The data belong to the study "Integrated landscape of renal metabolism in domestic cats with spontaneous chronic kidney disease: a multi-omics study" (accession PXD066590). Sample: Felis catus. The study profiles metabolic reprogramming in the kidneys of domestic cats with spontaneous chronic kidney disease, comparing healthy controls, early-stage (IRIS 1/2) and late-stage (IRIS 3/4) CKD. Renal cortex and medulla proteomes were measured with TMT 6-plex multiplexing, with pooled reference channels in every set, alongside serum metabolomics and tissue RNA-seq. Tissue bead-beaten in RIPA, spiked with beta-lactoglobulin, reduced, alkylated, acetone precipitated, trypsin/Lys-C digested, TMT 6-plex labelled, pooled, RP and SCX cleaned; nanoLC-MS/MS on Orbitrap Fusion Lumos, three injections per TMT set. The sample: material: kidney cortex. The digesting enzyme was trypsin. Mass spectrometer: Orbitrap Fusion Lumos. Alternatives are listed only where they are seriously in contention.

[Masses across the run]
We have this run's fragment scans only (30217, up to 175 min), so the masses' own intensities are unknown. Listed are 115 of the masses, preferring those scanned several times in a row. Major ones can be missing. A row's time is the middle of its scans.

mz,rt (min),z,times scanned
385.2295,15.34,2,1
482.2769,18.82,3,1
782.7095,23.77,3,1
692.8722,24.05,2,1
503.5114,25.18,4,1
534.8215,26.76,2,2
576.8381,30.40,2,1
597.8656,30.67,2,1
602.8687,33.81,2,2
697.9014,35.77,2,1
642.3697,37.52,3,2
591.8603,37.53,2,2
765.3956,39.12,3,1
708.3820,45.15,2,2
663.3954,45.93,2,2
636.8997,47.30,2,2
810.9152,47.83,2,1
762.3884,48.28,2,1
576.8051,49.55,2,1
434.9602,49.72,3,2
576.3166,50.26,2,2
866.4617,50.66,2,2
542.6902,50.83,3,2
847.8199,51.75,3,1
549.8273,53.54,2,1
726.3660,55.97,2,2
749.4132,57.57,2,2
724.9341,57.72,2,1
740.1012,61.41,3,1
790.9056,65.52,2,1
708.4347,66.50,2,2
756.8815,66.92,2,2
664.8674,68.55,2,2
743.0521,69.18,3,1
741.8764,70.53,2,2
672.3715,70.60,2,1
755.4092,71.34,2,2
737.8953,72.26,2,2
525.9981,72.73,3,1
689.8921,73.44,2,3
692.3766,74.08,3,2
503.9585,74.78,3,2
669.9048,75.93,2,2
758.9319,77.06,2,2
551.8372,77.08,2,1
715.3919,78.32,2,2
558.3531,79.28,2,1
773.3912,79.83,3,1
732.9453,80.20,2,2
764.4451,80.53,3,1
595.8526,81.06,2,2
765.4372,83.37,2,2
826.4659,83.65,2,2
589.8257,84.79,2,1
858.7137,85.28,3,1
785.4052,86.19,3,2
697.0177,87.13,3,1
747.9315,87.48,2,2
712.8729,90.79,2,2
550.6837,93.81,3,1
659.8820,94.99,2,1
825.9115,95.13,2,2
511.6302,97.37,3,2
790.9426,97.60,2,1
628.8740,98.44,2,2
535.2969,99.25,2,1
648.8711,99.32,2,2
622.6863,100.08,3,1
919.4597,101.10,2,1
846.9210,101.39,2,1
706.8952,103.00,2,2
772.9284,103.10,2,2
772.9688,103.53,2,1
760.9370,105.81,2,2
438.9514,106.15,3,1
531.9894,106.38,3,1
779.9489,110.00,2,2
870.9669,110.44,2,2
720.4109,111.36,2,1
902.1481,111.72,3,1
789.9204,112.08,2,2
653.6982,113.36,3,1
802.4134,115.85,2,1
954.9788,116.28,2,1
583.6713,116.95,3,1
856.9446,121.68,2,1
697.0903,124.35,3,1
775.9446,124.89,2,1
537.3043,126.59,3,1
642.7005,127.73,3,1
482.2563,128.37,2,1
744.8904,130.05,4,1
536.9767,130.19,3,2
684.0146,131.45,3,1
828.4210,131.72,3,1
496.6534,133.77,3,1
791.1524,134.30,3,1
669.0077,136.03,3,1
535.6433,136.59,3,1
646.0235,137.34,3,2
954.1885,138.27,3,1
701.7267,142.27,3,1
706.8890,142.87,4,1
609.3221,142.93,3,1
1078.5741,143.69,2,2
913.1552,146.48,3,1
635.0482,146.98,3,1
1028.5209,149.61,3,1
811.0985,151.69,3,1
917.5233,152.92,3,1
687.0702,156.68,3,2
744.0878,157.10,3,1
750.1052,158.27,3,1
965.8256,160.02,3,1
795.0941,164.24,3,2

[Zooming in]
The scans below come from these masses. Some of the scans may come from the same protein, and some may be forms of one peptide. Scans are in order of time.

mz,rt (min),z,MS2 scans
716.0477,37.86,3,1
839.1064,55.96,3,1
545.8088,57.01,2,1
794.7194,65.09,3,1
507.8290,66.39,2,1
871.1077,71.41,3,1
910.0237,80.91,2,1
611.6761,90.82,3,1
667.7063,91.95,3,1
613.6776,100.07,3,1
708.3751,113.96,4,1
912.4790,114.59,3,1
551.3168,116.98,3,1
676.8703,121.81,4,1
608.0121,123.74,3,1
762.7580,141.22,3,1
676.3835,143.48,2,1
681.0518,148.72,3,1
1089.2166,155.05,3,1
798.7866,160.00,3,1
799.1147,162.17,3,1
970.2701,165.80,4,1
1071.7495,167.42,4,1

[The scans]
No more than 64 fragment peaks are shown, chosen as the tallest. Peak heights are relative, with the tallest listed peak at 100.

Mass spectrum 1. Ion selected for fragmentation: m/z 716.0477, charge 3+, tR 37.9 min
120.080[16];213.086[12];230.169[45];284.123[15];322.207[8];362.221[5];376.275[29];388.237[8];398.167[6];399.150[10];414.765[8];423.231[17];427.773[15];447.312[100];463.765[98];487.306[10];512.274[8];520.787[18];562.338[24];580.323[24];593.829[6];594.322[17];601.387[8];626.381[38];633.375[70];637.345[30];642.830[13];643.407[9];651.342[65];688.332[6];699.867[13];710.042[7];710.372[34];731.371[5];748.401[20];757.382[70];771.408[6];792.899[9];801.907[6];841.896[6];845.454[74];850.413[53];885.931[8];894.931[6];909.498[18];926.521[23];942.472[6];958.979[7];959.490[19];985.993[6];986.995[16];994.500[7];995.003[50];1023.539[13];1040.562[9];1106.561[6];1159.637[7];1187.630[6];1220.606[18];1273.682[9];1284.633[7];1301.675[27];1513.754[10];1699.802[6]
Best match: [+229.1629]-GTVRPADNFNPDADAK[+229.1629]
Confidence in the match: 99%
Source protein: Annexin (ANXA6, A0ABI7Y8N5)
Peak annotations: 120.080: imm(F), 213.086: int. PD, 230.169: intact tag, 284.123: int. PAD, 322.207: b4^2, 362.221: b5-NH3^2, 376.275: y1, 388.237: b2, 398.167: int. PADN, 399.150: int. PDAD, 423.231: y6^2, 447.312: y2, 463.765: b7^2, 487.306: b3, 512.274: b8-NH3^2, 520.787: b8^2, 562.338: y3, 594.322: b9^2, 626.381: b4-NH3, 633.375: y4, 642.830: b10-NH3^2, 643.407: b4, 651.342: b10^2, 699.867: b11^2, 710.042: precursor-H2O^3, 710.372: precursor-NH3^3, 731.371: y5-NH3, 748.401: y5, 757.382: b12^2, 792.899: b13^2, 841.896: b14-NH3^2, 845.454: y6, 850.413: b14^2, 885.931: b15^2, 909.498: b7-NH3, 926.521: b7, 942.472: y7-NH3, 959.490: y7, 1023.539: b8-NH3, 1040.562: b8, 1106.561: y8, 1159.637: a9, 1187.630: b9, 1220.606: y9, 1273.682: a10, 1301.675: b10, 1513.754: b12

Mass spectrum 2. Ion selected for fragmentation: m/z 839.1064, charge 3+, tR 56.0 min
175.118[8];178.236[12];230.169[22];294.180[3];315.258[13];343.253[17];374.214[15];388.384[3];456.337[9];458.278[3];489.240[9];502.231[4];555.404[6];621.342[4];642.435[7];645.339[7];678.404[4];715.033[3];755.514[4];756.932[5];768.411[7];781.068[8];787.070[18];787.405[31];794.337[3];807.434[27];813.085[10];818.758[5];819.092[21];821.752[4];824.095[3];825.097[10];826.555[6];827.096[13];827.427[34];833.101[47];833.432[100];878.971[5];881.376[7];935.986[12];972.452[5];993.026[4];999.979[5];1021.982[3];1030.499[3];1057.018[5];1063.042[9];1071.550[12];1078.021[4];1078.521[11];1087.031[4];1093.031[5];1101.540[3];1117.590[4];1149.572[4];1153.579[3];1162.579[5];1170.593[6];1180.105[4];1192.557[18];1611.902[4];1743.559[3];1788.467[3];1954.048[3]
Best match: [+229.1629]-ILVSLATGNREEGGEDRDQAR
Confidence in the match: 99%
Source protein: Annexin (ANXA6, A0ABI7Y8N5)
Peak annotations: 175.118: y1, 230.169: intact tag, 315.258: a1, 343.253: b1, 374.214: y3, 456.337: b2, 489.240: y4, 502.231: y9^2, 555.404: b3, 642.435: b4, 645.339: y5, 755.514: b5, 756.932: b12^2, 826.555: b6, 833.101: precursor-H2O^3, 833.432: precursor-NH3^3, 935.986: b16^2, 1021.982: y19-NH3^2, 1063.042: b18-NH3^2, 1071.550: b18^2, 1078.021: y20-H2O^2, 1078.521: y20-NH3^2, 1087.031: y20^2, 1162.579: b20-NH3^2

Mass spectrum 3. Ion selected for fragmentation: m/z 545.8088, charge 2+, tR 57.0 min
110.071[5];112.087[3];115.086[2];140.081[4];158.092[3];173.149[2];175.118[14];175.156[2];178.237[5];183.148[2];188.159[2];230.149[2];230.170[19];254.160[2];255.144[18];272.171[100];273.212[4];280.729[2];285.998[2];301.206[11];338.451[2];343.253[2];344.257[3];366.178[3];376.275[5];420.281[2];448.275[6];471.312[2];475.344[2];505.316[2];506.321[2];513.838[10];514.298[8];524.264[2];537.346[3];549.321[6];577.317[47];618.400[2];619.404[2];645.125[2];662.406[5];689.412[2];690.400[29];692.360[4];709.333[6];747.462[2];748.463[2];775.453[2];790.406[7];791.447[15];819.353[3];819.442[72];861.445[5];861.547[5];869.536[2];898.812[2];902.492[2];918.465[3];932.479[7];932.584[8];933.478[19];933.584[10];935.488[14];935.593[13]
Best match: [+229.1629]-AFEIEPR
Confidence in the match: 99%
Source protein: PDZ domain-containing protein (GIPC2, A0ABI7XIZ9)
Peak annotations: 112.087: imm(R-NH3), 158.092: y1-NH3, 175.118: y1, 230.170: intact tag, 254.160: y2-H2O, 255.144: y2-NH3, 272.171: y2, 273.212: a1, 301.206: b1, 420.281: a2, 448.275: b2, 514.298: y4, 549.321: a3, 577.317: b3, 662.406: a4, 690.400: b4, 790.406: y6, 791.447: a5, 819.442: b5

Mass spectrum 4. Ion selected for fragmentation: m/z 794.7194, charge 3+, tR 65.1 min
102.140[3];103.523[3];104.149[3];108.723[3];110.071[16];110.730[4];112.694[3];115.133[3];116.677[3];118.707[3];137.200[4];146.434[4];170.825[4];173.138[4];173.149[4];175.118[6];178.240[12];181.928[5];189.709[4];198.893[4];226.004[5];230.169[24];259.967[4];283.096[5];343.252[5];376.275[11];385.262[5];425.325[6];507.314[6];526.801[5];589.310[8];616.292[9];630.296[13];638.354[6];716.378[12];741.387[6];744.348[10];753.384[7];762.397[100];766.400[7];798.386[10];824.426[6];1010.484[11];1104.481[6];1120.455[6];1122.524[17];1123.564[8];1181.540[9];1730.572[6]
Best match: NK[+229.1629]EDQYDHLDAADMMK[+229.1629]
Confidence in the match: 99%
Source protein: Heat shock 70 kDa protein 4 (HSPA4, A0ABI7ZTF3)
Peak annotations: 110.071: imm(H), 230.169: intact tag, 376.275: y1, 507.314: y2, 630.296: b8^2, 638.354: y3, 716.378: b4, 744.348: b10^2, 753.384: y4, 824.426: y5, 1010.484: y7, 1122.524: b7, 1123.564: y8

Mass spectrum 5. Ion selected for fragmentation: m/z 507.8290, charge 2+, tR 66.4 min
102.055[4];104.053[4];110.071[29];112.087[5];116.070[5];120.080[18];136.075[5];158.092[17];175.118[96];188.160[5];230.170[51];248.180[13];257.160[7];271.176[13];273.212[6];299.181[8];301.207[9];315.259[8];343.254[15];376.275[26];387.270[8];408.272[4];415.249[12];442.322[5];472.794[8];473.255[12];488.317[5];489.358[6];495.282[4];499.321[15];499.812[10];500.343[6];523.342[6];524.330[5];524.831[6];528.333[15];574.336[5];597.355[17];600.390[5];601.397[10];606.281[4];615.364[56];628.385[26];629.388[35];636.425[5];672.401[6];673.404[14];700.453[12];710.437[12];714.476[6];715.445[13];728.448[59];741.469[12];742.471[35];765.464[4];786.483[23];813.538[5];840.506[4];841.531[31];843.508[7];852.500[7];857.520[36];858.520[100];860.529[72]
Best match: [+229.1629]-LVGEIVR
Confidence in the match: 65%
Alternative assignments: [+229.1629]-IVGELVR 10%; [+229.1629]-IVGEIVR 10%
Source protein: nucleoside-diphosphate kinase (A0ABI7WED9)
Peak annotations (top candidate): 102.055: imm(E), 112.087: imm(R-NH3), 158.092: y1-NH3, 175.118: y1, 230.170: intact tag, 257.160: y2-NH3, 315.259: a1, 343.254: b1, 387.270: y3, 442.322: b2, 600.390: a4, 628.385: b4, 672.401: y6, 741.469: b5

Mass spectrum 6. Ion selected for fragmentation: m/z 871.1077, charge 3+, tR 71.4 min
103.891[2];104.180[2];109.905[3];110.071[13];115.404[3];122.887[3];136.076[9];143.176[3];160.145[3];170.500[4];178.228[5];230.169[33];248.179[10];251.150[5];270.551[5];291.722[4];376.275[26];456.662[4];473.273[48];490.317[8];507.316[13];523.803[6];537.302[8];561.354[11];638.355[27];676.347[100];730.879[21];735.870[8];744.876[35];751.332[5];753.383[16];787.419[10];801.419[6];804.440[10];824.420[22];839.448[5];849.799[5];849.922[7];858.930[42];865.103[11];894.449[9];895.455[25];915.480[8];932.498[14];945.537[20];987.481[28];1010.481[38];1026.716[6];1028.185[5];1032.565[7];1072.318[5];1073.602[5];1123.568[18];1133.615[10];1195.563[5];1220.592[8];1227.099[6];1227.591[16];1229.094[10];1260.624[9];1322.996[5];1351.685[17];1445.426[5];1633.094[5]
Against scan 4, the neutral mass is about 229.16 Da heavier. Shared peaks include that scan's y1, y2, y3, y4, y5, y7 and y8. Moved by the same mass, divided by the ion's charge: that scan's b4 to 945.537, b7 to 1351.685, b8^2 to 744.876, b10^2 to 858.930.
Best match: [+229.1629]-NK[+229.1629]EDQYDHLDAADMMK[+229.1629]
Confidence in the match: 98%
Source protein: Heat shock 70 kDa protein 4 (HSPA4, A0ABI7ZTF3)
Peak annotations: 110.071: imm(H), 136.076: imm(Y), 230.169: intact tag, 251.150: int. HL, 376.275: y1, 473.273: b4^2, 507.316: y2, 537.302: b5^2, 638.355: y3, 676.347: b7^2, 735.870: b8-H2O^2, 744.876: b8^2, 753.383: y4, 801.419: b9^2, 824.420: y5, 849.922: b10-H2O^2, 858.930: b10^2, 865.103: precursor-H2O^3, 894.449: b11^2, 895.455: y6, 945.537: b4, 987.481: b13^2, 1010.481: y7, 1073.602: b5, 1123.568: y8, 1260.624: y9, 1351.685: b7

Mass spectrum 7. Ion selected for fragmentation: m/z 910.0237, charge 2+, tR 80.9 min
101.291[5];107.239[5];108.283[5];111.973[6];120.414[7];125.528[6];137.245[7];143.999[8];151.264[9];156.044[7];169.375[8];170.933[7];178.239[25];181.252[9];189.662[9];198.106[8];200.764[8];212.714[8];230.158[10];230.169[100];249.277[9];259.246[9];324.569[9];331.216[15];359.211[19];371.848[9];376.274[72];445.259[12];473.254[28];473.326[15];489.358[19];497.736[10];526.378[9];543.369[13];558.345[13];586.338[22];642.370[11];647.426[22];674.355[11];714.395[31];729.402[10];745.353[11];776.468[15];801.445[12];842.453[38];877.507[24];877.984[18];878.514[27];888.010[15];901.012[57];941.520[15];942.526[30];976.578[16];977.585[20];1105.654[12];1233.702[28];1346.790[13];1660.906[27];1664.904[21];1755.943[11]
Best match: [+229.1629]-ENLGAQVTEGTLK[+229.1629] at M+1
Confidence in the match: 99%
Source protein: NADH dehydrogenase [ubiquinone] flavoprotein 3, mitochondrial (NDUFV3, A0ABI7ZLT0)
Peak annotations: 230.169: intact tag, 331.216: a1, 359.211: b1, 376.274: y1, 445.259: a2, 473.254: b2, 489.358: y2, 558.345: a3, 586.338: b3, 647.426: y4, 714.395: b5, 776.468: y5, 842.453: b6, 877.507: y6, 878.514: y6 13C, 901.012: precursor-NH3^2, 941.520: b7, 942.526: b7 13C, 976.578: y7, 977.585: y7 13C

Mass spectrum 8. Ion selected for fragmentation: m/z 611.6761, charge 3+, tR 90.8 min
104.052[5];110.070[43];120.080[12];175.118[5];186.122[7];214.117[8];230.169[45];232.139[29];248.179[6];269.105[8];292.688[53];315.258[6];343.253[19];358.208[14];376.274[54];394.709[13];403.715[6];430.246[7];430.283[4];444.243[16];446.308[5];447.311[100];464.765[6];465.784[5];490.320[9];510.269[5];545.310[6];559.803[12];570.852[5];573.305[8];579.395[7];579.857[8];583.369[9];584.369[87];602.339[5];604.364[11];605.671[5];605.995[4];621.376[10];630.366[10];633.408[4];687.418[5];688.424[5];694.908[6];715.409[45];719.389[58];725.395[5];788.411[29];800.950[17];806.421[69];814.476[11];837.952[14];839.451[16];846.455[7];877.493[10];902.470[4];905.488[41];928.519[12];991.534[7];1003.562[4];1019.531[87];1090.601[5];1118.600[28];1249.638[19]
Best match: [+229.1629]-IFNDSVNVMHAK[+229.1629]
Confidence in the match: 99%
Source protein: Cytochrome P450 family 4 subfamily F member 3 (CYP4F3, A0ABI8AG90)
Peak annotations: 104.052: imm(M), 110.070: imm(H), 120.080: imm(F), 186.122: int. VN-CO, 214.117: int. VN, 230.169: intact tag, 269.105: int. MH, 292.688: y3^2, 315.258: a1, 343.253: b1, 358.208: y4^2, 376.274: y1, 430.283: y2-NH3, 447.311: y2, 464.765: y6^2, 490.320: b2, 584.369: y3, 604.364: b3, 605.671: precursor-H2O^3, 605.995: precursor-NH3^3, 715.409: y4, 719.389: b4, 788.411: b5-H2O, 806.421: b5, 814.476: y5, 877.493: a6, 905.488: b6, 928.519: y6, 991.534: a7, 1019.531: b7, 1090.601: a8, 1118.600: b8, 1249.638: b9

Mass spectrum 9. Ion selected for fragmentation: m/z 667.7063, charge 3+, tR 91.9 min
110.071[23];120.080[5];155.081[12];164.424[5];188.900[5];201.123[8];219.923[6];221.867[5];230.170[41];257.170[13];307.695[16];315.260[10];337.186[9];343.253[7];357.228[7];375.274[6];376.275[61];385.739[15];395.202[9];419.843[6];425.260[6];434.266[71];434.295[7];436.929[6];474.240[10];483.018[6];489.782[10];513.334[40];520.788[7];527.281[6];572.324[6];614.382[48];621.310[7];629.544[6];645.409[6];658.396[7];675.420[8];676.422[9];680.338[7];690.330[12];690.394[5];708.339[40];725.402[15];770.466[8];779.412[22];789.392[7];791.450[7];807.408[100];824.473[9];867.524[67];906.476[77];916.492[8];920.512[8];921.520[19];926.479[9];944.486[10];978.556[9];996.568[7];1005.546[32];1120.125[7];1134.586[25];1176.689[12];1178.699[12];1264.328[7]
Best match: [+229.1629]-EDFSVVVEPGVTHK[+229.1629]
Confidence in the match: 99%
Source protein: D-lactate dehydrogenase (cytochrome) (LDHD, A0ABI7W2A6)
Peak annotations: 110.071: imm(H), 120.080: imm(F), 155.081: int. PG, 201.123: int. VT, 230.170: intact tag, 257.170: y2^2, 307.695: y3^2, 357.228: y4^2, 376.275: y1, 385.739: y5^2, 395.202: int. GVTH, 425.260: y6-H2O^2, 434.266: y6^2, 474.240: b2, 489.782: y7-H2O^2, 513.334: y2, 614.382: y3, 621.310: b3, 690.330: b4-H2O, 708.339: b4, 770.466: y5, 779.412: a5, 789.392: b5-H2O, 807.408: b5, 867.524: y6, 906.476: b6, 978.556: y7-H2O, 996.568: y7, 1005.546: b7, 1134.586: b8, 1176.689: y9-H2O
Likely also present: [+229.1629]-DDILNGSHPVSFDK[+229.1629] [z=3] - 725.402: y4, 824.473: y5, 921.520: y6, 944.486: b7

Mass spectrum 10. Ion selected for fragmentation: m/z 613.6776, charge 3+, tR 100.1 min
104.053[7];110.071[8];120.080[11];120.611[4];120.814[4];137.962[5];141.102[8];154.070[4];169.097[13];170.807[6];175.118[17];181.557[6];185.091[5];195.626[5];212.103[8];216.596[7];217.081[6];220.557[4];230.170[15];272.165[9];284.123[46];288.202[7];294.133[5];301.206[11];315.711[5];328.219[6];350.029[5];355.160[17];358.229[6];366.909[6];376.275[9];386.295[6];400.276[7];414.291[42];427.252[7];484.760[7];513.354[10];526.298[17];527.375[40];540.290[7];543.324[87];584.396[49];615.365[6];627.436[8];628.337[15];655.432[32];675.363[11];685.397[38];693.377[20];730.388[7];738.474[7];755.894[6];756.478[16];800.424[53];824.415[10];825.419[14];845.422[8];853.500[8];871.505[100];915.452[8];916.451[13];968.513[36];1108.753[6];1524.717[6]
Best match: [+229.1629]-ALIGATDPADAAPGTIR
Confidence in the match: 99%
Source protein: nucleoside-diphosphate kinase (A0ABI7WED9)
Peak annotations: 141.102: int. PA-CO, 169.097: int. PA, 175.118: y1, 217.081: int. TD, 230.170: intact tag, 272.165: y5^2, 284.123: int. DPA, 288.202: y2, 301.206: b1, 355.160: int. PADA, 386.295: a2, 414.291: b2, 484.760: y10^2, 526.298: y5-NH3, 527.375: b3, 543.324: y5, 584.396: b4, 627.436: a5, 655.432: b5, 685.397: y7, 738.474: b6-H2O, 756.478: b6, 800.424: y8, 853.500: b7-H2O, 871.505: b7, 968.513: y10
Likely also present: [+229.1629]-QSFTMVADTPENLR [z=3] - 628.337: y5, 693.377: b4, 824.415: b5, 915.452: y8

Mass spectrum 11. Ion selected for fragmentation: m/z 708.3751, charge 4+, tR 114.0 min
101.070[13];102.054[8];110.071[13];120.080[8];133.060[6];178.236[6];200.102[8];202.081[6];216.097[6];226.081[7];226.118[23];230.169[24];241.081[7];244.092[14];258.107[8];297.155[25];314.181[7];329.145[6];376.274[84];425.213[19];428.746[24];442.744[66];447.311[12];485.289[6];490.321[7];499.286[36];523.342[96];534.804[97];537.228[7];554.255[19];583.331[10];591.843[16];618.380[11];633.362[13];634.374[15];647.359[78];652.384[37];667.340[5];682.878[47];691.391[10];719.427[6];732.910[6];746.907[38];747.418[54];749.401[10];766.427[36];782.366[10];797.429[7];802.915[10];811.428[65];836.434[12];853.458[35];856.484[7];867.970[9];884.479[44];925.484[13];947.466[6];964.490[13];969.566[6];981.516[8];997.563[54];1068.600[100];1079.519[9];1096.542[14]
Best match: [+229.1629]-FLQEHLAPQAQEIDQSNEFK[+229.1629]
Confidence in the match: 99%
Source protein: Isovaleryl-CoA dehydrogenase, mitochondrial (IVD, A0ABI7Y7Z3)
Peak annotations: 101.070: imm(Q), 102.054: imm(E), 110.071: imm(H), 120.080: imm(F), 200.102: int. QA, 202.081: int. SN, 216.097: int. QS, 226.118: int. PQ, 230.169: intact tag, 244.092: int. DQ, 258.107: int. QE, 297.155: int. APQ, 329.145: int. AQE, 376.274: y1, 425.213: int. PQAQ, 442.744: b5^2, 490.321: b2, 499.286: b6^2, 523.342: y2, 534.804: b7^2, 554.255: int. PQAQE, 583.331: b8^2, 618.380: b3, 634.374: y3-H2O, 647.359: b9^2, 652.384: y3, 667.340: int. PQAQEI, 682.878: b10^2, 719.427: a4, 746.907: b11^2, 747.418: b4, 749.401: y4-NH3, 766.427: y4, 802.915: b12-NH3^2, 811.428: b12^2, 836.434: y5-NH3, 853.458: y5, 856.484: a5, 867.970: b13^2, 884.479: b5, 925.484: b14^2, 964.490: y6-NH3, 969.566: a6, 981.516: y6, 997.563: b6, 1068.600: b7, 1079.519: y7-NH3, 1096.542: y7

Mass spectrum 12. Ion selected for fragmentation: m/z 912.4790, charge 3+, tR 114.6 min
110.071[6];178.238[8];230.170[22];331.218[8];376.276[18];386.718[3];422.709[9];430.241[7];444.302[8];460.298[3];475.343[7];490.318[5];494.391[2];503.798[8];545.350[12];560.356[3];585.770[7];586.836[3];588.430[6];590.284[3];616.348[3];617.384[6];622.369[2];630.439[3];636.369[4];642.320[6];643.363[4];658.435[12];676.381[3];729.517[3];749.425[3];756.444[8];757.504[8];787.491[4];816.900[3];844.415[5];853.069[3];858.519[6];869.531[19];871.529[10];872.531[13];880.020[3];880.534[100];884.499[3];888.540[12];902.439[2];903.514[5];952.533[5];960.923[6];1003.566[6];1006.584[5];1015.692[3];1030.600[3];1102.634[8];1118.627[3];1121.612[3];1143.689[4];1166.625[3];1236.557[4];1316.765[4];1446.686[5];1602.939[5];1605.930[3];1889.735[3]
Best match: [+229.1629]-EIGNLLHPSVPISNDEDADNK[+229.1629]
Confidence in the match: 99%
Source protein: serine--tRNA ligase (SARS1, A0ABI7ZLF4)
Peak annotations: 110.071: imm(H), 230.170: intact tag, 331.218: a1, 376.276: y1, 444.302: a2, 490.318: y2, 503.798: b7^2, 586.836: b9-H2O^2, 636.369: b10-H2O^2, 643.363: b4, 676.381: y4, 756.444: b5, 816.900: y13^2, 869.531: b6, 902.439: y6-H2O, 1006.584: b7, 1236.557: y9, 1446.686: y11

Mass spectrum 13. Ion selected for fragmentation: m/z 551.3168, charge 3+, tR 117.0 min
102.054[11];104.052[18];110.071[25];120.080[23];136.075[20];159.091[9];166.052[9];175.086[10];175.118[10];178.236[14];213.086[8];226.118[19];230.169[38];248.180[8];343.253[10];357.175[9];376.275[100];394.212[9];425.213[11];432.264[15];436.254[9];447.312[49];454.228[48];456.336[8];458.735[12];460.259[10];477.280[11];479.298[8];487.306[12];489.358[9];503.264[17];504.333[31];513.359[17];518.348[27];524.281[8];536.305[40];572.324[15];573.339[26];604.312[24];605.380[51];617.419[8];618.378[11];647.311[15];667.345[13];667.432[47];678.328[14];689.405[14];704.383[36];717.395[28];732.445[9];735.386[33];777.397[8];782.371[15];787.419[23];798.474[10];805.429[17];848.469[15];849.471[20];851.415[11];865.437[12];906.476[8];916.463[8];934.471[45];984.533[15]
Best match: [+229.1629]-ETLMTELSAAK[+229.1629]
Confidence in the match: 99%
Source protein: Early endosome antigen 1 (EEA1, A0ABI7XHW7)
Peak annotations: 102.054: imm(E), 104.052: imm(M), 230.169: intact tag, 376.275: y1, 432.264: a2, 447.312: y2, 460.259: b2, 518.348: y3, 573.339: b3, 605.380: y4, 704.383: b4, 787.419: b5-H2O, 805.429: b5, 906.476: a6, 916.463: b6-H2O, 934.471: b6

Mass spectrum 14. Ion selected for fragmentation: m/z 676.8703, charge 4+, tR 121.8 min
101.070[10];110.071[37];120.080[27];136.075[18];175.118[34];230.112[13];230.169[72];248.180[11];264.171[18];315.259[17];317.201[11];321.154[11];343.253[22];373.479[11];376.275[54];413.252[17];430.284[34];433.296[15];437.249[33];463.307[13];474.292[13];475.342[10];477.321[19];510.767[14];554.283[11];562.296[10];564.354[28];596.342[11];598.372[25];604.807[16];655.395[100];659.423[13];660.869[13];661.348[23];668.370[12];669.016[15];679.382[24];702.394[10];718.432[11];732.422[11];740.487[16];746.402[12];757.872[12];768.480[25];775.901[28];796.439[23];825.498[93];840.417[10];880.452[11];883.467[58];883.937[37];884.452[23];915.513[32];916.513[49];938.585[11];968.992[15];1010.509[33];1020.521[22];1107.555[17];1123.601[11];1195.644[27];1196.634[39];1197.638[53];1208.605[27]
Best match: [+229.1629]-SLPAGLGLSETQITSHGFDSTK[+229.1629]
Confidence in the match: 99%
Source protein: AH domain-containing protein (ARFIP1, A0ABI7ZCG1)
Peak annotations: 101.070: imm(Q), 110.071: imm(H), 120.080: imm(F), 230.112: int. TQ, 230.169: intact tag, 317.201: b1, 376.275: y1, 430.284: b2, 477.321: y2, 510.767: y7^2, 554.283: y8^2, 564.354: y3, 598.372: b4, 604.807: y9^2, 655.395: b5, 661.348: y10^2, 679.382: y4, 740.487: a6, 768.480: b6, 775.901: y12^2, 825.498: b7, 840.417: y13^2, 883.467: y6, 883.937: y14^2, 938.585: b8, 968.992: y16^2, 1020.521: y7, 1107.555: y8, 1208.605: y9

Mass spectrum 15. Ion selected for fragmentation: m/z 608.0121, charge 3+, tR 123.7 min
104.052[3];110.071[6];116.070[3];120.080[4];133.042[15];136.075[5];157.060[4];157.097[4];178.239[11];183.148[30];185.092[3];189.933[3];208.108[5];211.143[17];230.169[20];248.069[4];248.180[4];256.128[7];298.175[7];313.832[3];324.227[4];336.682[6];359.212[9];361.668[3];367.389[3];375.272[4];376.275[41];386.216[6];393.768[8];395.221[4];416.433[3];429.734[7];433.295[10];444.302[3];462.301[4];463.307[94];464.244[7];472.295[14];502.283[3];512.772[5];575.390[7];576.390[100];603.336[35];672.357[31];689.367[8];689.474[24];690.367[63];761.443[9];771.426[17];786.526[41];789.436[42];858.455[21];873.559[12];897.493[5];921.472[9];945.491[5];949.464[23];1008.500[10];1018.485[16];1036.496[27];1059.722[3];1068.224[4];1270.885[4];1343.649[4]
Best match: [+229.1629]-ELMSVC[+57.0215]SPIISK[+229.1629]
Confidence in the match: 99%
Source protein: Heat shock 70 kDa protein 4 (HSPA4, A0ABI7ZTF3)
Peak annotations: 104.052: imm(M), 133.042: imm(C(cam)), 157.097: int. SP-CO, 183.148: int. PI-CO, 185.092: int. SP, 211.143: int. PI, 230.169: intact tag, 248.069: int. C[+57.0215]S, 298.175: int. SPI, 324.227: int. PII, 359.212: b1, 376.275: y1, 393.768: y5^2, 444.302: a2, 463.307: y2, 472.295: b2, 576.390: y3, 603.336: b3, 672.357: b4-H2O, 689.474: y4, 690.367: b4, 761.443: a5, 771.426: b5-H2O, 786.526: y5, 789.436: b5, 873.559: y6, 921.472: a6, 949.464: b6, 1008.500: a7, 1018.485: b7-H2O, 1036.496: b7

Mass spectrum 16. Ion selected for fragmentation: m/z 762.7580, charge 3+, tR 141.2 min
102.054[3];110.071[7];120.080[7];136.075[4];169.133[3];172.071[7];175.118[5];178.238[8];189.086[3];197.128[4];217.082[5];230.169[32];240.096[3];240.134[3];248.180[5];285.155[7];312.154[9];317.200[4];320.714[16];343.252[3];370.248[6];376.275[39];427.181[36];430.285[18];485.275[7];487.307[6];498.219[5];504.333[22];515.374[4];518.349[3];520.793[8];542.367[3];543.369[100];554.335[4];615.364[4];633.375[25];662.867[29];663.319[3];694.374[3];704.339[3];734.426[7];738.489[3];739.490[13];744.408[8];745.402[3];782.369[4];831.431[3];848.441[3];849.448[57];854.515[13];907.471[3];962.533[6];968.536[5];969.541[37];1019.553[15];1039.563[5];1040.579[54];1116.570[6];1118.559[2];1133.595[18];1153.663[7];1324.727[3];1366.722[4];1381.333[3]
Best match: [+229.1629]-SLLPVDDAINGLSEEQK[+229.1629]
Confidence in the match: 99%
Source protein: Isovaleryl-CoA dehydrogenase, mitochondrial (IVD, A0ABI7Y7Z3)
Peak annotations: 102.054: imm(E), 169.133: int. PV-CO, 172.071: int. NG, 189.086: int. SE-CO, 197.128: int. PV, 217.082: int. SE, 230.169: intact tag, 285.155: int. ING, 312.154: int. PVD, 317.200: b1, 376.275: y1, 427.181: int. PVDD, 430.285: b2, 487.307: y2-NH3, 498.219: int. PVDDA, 504.333: y2, 515.374: a3, 543.369: b3, 615.364: y3-H2O, 633.375: y3, 739.490: b5, 744.408: y4-H2O, 831.431: y5-H2O, 849.448: y5, 854.515: b6, 962.533: y6, 969.541: b7, 1019.553: y7, 1040.579: b8, 1116.570: y8-NH3, 1133.595: y8, 1153.663: b9, 1324.727: b11

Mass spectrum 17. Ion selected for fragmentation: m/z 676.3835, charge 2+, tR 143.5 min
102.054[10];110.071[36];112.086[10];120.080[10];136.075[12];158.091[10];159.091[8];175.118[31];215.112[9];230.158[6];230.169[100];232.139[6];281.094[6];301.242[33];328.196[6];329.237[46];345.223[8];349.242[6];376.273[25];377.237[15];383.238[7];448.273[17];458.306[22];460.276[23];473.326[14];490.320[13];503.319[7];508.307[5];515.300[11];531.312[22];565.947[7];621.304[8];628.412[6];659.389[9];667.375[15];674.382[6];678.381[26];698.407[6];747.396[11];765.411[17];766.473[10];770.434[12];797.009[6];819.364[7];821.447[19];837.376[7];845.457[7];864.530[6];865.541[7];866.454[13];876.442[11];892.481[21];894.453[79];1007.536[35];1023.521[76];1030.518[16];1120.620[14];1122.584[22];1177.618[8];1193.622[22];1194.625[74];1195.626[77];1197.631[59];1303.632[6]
Best match: [+229.1629]-VMAFSELLGR
Confidence in the match: 99%
Source protein: D-lactate dehydrogenase (cytochrome) (LDHD, A0ABI7W2A6)
Peak annotations: 102.054: imm(E), 112.086: imm(R-NH3), 120.080: imm(F), 158.091: y1-NH3, 175.118: y1, 215.112: y2-NH3, 230.169: intact tag, 232.139: y2, 301.242: a1, 328.196: y3-NH3, 329.237: b1, 345.223: y3, 458.306: y4, 460.276: b2, 503.319: a3, 531.312: b3, 667.375: precursor-H2O^2, 674.382: y6, 678.381: b4, 747.396: b5-H2O, 765.411: b5, 821.447: y7, 866.454: a6, 876.442: b6-H2O, 892.481: y8, 894.453: b6, 1007.536: b7, 1023.521: y9, 1120.620: b8

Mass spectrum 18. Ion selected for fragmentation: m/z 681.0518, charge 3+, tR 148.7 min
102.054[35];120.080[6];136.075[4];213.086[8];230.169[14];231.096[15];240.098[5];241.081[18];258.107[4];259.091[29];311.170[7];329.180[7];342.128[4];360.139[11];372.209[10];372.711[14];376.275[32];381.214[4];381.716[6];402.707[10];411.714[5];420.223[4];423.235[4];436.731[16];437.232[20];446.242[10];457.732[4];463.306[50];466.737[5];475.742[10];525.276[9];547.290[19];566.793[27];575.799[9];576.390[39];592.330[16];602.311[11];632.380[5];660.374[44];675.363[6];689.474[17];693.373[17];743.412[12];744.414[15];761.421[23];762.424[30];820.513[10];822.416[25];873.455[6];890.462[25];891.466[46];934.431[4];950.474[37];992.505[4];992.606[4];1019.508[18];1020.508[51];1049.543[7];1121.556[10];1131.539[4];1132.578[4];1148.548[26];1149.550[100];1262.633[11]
Best match: [+229.1629]-NFTTEQVTAMLLSK[+229.1629]
Confidence in the match: 99%
Source protein: Heat shock 70 kDa protein 4 (HSPA4, A0ABI7ZTF3)
Peak annotations: 102.054: imm(E), 120.080: imm(F), 230.169: intact tag, 311.170: int. QVT-H2O, 329.180: int. QVT, 376.275: y1, 463.306: y2, 576.390: y3, 592.330: b3, 689.474: y4, 693.373: b4, 820.513: y5, 822.416: b5, 950.474: b6, 992.606: y7, 1049.543: b7, 1132.578: b8-H2O

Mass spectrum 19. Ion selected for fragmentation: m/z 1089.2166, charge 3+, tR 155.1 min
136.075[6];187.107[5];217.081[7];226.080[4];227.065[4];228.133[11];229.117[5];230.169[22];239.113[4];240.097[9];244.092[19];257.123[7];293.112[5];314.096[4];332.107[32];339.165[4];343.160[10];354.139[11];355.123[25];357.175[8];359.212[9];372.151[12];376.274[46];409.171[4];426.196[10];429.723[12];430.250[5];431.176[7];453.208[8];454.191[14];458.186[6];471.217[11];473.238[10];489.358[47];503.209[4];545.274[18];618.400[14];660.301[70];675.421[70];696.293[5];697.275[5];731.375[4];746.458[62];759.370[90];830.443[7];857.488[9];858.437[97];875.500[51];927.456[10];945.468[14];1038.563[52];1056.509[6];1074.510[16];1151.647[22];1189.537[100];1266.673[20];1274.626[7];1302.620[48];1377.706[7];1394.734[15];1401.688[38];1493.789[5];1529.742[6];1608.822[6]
Best match: [+229.1629]-EADDVVSEDLVQQDVQDLYEAGELK[+229.1629]
Confidence in the match: 99%
Source protein: Annexin (ANXA6, A0ABI7Y8N5)
Peak annotations: 136.075: imm(Y), 187.107: int. VS, 217.081: int. SE, 228.133: int. VQ, 229.117: int. DL, 230.169: intact tag, 244.092: int. QD, 257.123: int. QQ, 293.112: int. YE, 314.096: int. SED-H2O, 332.107: int. SED, 343.160: int. QDV, 357.175: int. QDL, 359.212: b1, 372.151: int. QQD, 376.274: y1, 430.250: b2, 431.176: int. VSED, 458.186: int. DVQD, 471.217: int. VQQD, 489.358: y2, 545.274: b3, 618.400: y3, 660.301: b4, 675.421: y4, 731.375: a5, 746.458: y5, 759.370: b5, 830.443: a6, 857.488: y6-H2O, 858.437: b6, 875.500: y6, 927.456: b7-H2O, 945.468: b7, 1038.563: y7, 1056.509: b8-H2O, 1074.510: b8, 1151.647: y8, 1189.537: b9, 1266.673: y9, 1274.626: a10, 1302.620: b10, 1377.706: y10-NH3, 1394.734: y10, 1401.688: b11, 1493.789: y11, 1529.742: b12, 1608.822: y12

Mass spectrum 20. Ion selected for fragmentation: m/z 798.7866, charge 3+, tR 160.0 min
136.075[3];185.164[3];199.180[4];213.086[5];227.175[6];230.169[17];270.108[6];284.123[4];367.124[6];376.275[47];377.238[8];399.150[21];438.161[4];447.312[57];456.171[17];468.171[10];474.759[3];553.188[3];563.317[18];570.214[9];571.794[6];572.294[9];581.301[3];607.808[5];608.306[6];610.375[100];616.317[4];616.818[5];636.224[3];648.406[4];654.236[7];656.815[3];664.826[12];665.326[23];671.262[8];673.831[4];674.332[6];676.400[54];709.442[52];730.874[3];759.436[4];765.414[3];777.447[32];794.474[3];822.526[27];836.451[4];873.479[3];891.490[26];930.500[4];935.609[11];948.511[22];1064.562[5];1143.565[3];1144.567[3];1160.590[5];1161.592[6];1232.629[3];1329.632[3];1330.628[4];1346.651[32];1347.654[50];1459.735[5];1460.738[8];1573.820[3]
Best match: [+229.1629]-FWITNGPDADILLVYAK[+229.1629]
Confidence in the match: 99%
Source protein: Isovaleryl-CoA dehydrogenase, mitochondrial (IVD, A0ABI7Y7Z3)
Peak annotations: 136.075: imm(Y), 199.180: int. IL-CO, 213.086: int. PD, 227.175: int. IL, 230.169: intact tag, 270.108: int. GPD, 284.123: int. PDA, 376.275: y1, 377.238: b1, 399.150: int. PDAD, 447.312: y2, 563.317: b2, 610.375: y3, 648.406: a3, 676.400: b3, 709.442: y4, 759.436: b4-H2O, 777.447: b4, 822.526: y5, 873.479: b5-H2O, 891.490: b5, 930.500: b6-H2O, 935.609: y6, 948.511: b6, 1143.565: b8-NH3, 1144.567: b8-NH3 13C, 1160.590: b8, 1161.592: b8 13C, 1329.632: b10-NH3, 1330.628: b10-NH3 13C, 1346.651: b10, 1347.654: b10 13C, 1459.735: b11, 1460.738: b11 13C

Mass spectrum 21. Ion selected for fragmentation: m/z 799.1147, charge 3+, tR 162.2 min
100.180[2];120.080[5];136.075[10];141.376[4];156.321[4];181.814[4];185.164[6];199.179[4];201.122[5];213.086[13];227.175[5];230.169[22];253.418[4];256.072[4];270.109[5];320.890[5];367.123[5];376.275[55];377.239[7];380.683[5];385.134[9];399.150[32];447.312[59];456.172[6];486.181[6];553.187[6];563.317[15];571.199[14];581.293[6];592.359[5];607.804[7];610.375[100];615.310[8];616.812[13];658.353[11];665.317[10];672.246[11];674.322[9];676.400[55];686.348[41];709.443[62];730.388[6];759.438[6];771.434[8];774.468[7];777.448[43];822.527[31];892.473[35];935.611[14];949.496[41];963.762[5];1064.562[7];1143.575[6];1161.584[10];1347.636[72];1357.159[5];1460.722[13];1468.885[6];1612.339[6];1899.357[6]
Relative to scan 20, the neutral mass is about 0.98 Da heavier. Shared peaks include scan 20's b3, b4, y1, y2, y3, y4, y5 and y6. Shifted by that mass: scan 20's b5 to 892.473, b6 to 949.496, b8 to 1161.584, b10 to 1347.636, b11 to 1460.722.
Best match: [+229.1629]-FWITN[+0.9840]GPDADILLVYAK[+229.1629]
Confidence in the match: 99%
Source protein: Isovaleryl-CoA dehydrogenase, mitochondrial (IVD, A0ABI7Y7Z3)
Peak annotations: 120.080: imm(F), 136.075: imm(Y), 199.179: int. IL-CO, 213.086: int. PD, 227.175: int. IL, 230.169: intact tag, 270.109: int. N[+0.9840]GP, 376.275: y1, 377.239: b1, 385.134: int. N[+0.9840]GPD, 399.150: int. PDAD, 447.312: y2, 563.317: b2, 610.375: y3, 676.400: b3, 709.443: y4, 759.438: b4-H2O, 777.448: b4, 822.527: y5, 892.473: b5, 935.611: y6, 949.496: b6, 1143.575: b8-H2O, 1161.584: b8, 1347.636: b10, 1460.722: b11

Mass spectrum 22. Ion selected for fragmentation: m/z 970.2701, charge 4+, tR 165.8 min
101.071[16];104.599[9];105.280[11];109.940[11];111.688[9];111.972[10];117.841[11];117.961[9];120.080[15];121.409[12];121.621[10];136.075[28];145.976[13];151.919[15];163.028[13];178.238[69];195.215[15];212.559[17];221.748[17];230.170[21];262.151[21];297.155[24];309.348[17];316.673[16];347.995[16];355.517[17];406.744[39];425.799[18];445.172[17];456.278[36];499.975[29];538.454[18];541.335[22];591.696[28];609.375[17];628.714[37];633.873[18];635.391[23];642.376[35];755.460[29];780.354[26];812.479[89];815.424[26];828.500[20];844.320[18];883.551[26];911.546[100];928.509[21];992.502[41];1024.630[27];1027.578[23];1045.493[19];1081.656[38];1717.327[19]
Best match: [+229.1629]-QLGNLGVLGITAPAQYGGSGLGYLEQVLVM[+15.9949]EEISR
Confidence in the match: 90%
Source protein: Isovaleryl-CoA dehydrogenase, mitochondrial (IVD, A0ABI7Y7Z3)
Peak annotations: 101.071: imm(Q), 136.075: imm(Y), 230.170: intact tag, 262.151: y2, 297.155: int. PAQ, 642.376: b4, 755.460: b5, 780.354: y6, 812.479: b6, 815.424: y7-CH4SO, 883.551: a7, 911.546: b7, 928.509: y8-CH4SO, 992.502: y8, 1024.630: b8, 1027.578: y9-CH4SO, 1081.656: b9

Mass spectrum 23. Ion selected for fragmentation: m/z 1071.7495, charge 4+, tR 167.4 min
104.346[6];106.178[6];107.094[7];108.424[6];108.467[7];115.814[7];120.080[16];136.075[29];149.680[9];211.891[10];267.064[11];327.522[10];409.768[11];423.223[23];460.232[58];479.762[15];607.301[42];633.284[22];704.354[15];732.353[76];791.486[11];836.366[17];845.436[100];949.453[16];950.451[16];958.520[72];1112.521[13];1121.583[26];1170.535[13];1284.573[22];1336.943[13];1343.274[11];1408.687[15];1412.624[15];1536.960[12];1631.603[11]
Best match: [+229.1629]-DC[+57.0215]AGVILYSAEC[+57.0215]ATQVALDGIQC[+57.0215]FGAN[+0.9840]GYINDFPMGR
Confidence in the match: 40%
Source protein: Isovaleryl-CoA dehydrogenase, mitochondrial (IVD, A0ABI7Y7Z3), if the peptide is right
Peak annotations: 120.080: imm(F), 136.075: imm(Y), 460.232: y4, 607.301: y5, 633.284: b4, 704.354: a5, 732.353: b5, 836.366: y7, 845.436: b6, 949.453: y8, 950.451: y8 13C, 958.520: b7, 1112.521: y9, 1121.583: b8, 1284.573: y11, 1408.687: b11, 1412.624: y13

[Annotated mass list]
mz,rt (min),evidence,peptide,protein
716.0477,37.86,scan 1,[+229.1629]-GTVRPADNFNPDADAK[+229.1629],ANXA6
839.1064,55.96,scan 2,[+229.1629]-ILVSLATGNREEGGEDRDQAR,ANXA6
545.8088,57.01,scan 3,[+229.1629]-AFEIEPR,GIPC2
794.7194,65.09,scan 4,NK[+229.1629]EDQYDHLDAADMMK[+229.1629],HSPA4
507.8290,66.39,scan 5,[+229.1629]-LVGEIVR (I or L uncertain),nucleoside-diphosphate kinase (A0ABI7WED9)
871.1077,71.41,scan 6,[+229.1629]-NK[+229.1629]EDQYDHLDAADMMK[+229.1629],HSPA4
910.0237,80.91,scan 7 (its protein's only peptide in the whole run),[+229.1629]-ENLGAQVTEGTLK[+229.1629] at M+1,NDUFV3 (rests on one peptide)
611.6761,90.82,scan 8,[+229.1629]-IFNDSVNVMHAK[+229.1629],CYP4F3
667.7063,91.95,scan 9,[+229.1629]-EDFSVVVEPGVTHK[+229.1629],LDHD
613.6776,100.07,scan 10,[+229.1629]-ALIGATDPADAAPGTIR,nucleoside-diphosphate kinase (A0ABI7WED9)
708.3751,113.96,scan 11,[+229.1629]-FLQEHLAPQAQEIDQSNEFK[+229.1629],IVD
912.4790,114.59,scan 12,[+229.1629]-EIGNLLHPSVPISNDEDADNK[+229.1629],SARS1
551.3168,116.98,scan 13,[+229.1629]-ETLMTELSAAK[+229.1629],EEA1
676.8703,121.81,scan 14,[+229.1629]-SLPAGLGLSETQITSHGFDSTK[+229.1629],ARFIP1
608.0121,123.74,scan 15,[+229.1629]-ELMSVC[+57.0215]SPIISK[+229.1629],HSPA4
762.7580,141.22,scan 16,[+229.1629]-SLLPVDDAINGLSEEQK[+229.1629],IVD
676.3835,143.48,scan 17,[+229.1629]-VMAFSELLGR,LDHD
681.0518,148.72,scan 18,[+229.1629]-NFTTEQVTAMLLSK[+229.1629],HSPA4
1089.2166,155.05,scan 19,[+229.1629]-EADDVVSEDLVQQDVQDLYEAGELK[+229.1629],ANXA6
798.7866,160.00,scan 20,[+229.1629]-FWITNGPDADILLVYAK[+229.1629],IVD
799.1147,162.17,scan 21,[+229.1629]-FWITN[+0.9840]GPDADILLVYAK[+229.1629],IVD
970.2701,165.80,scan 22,[+229.1629]-QLGNLGVLGITAPAQYGGSGLGYLEQVLVM[+15.9949]EEISR,IVD
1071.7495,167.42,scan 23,[+229.1629]-DC[+57.0215]AGVILYSAEC[+57.0215]ATQVALDGIQC[+57.0215]FGAN[+0.9840]GYINDFPMGR (only a guess),"IVD, if the peptide is right"

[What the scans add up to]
- Scans 1, 2 and 19: 3 peptides of Annexin (ANXA6, A0ABI7Y8N5). These scans cover residues 234-258, 422-437 and 567-587 of its 734 residues.
- Scans 4, 6, 15 and 18: 3 peptides of Heat shock 70 kDa protein 4 (HSPA4, A0ABI7ZTF3). These scans cover residues 111-124, 736-751 and 792-803 of its 858 residues.
- Scans 5 and 10: 2 peptides of nucleoside-diphosphate kinase (A0ABI7WED9). These scans cover residues 37-43 and 106-122 of its 276 residues.
- Scans 9 and 17: 2 peptides of D-lactate dehydrogenase (cytochrome) (LDHD, A0ABI7W2A6). These scans cover residues 129-142 and 445-454 of its 508 residues.
- Scans 11, 16, 20, 21 and 22: 4 peptides of Isovaleryl-CoA dehydrogenase, mitochondrial (IVD, A0ABI7Y7Z3). These scans cover residues 37-53, 62-81, 89-123 and 200-216 of its 429 residues. Scan 23 may belong here too.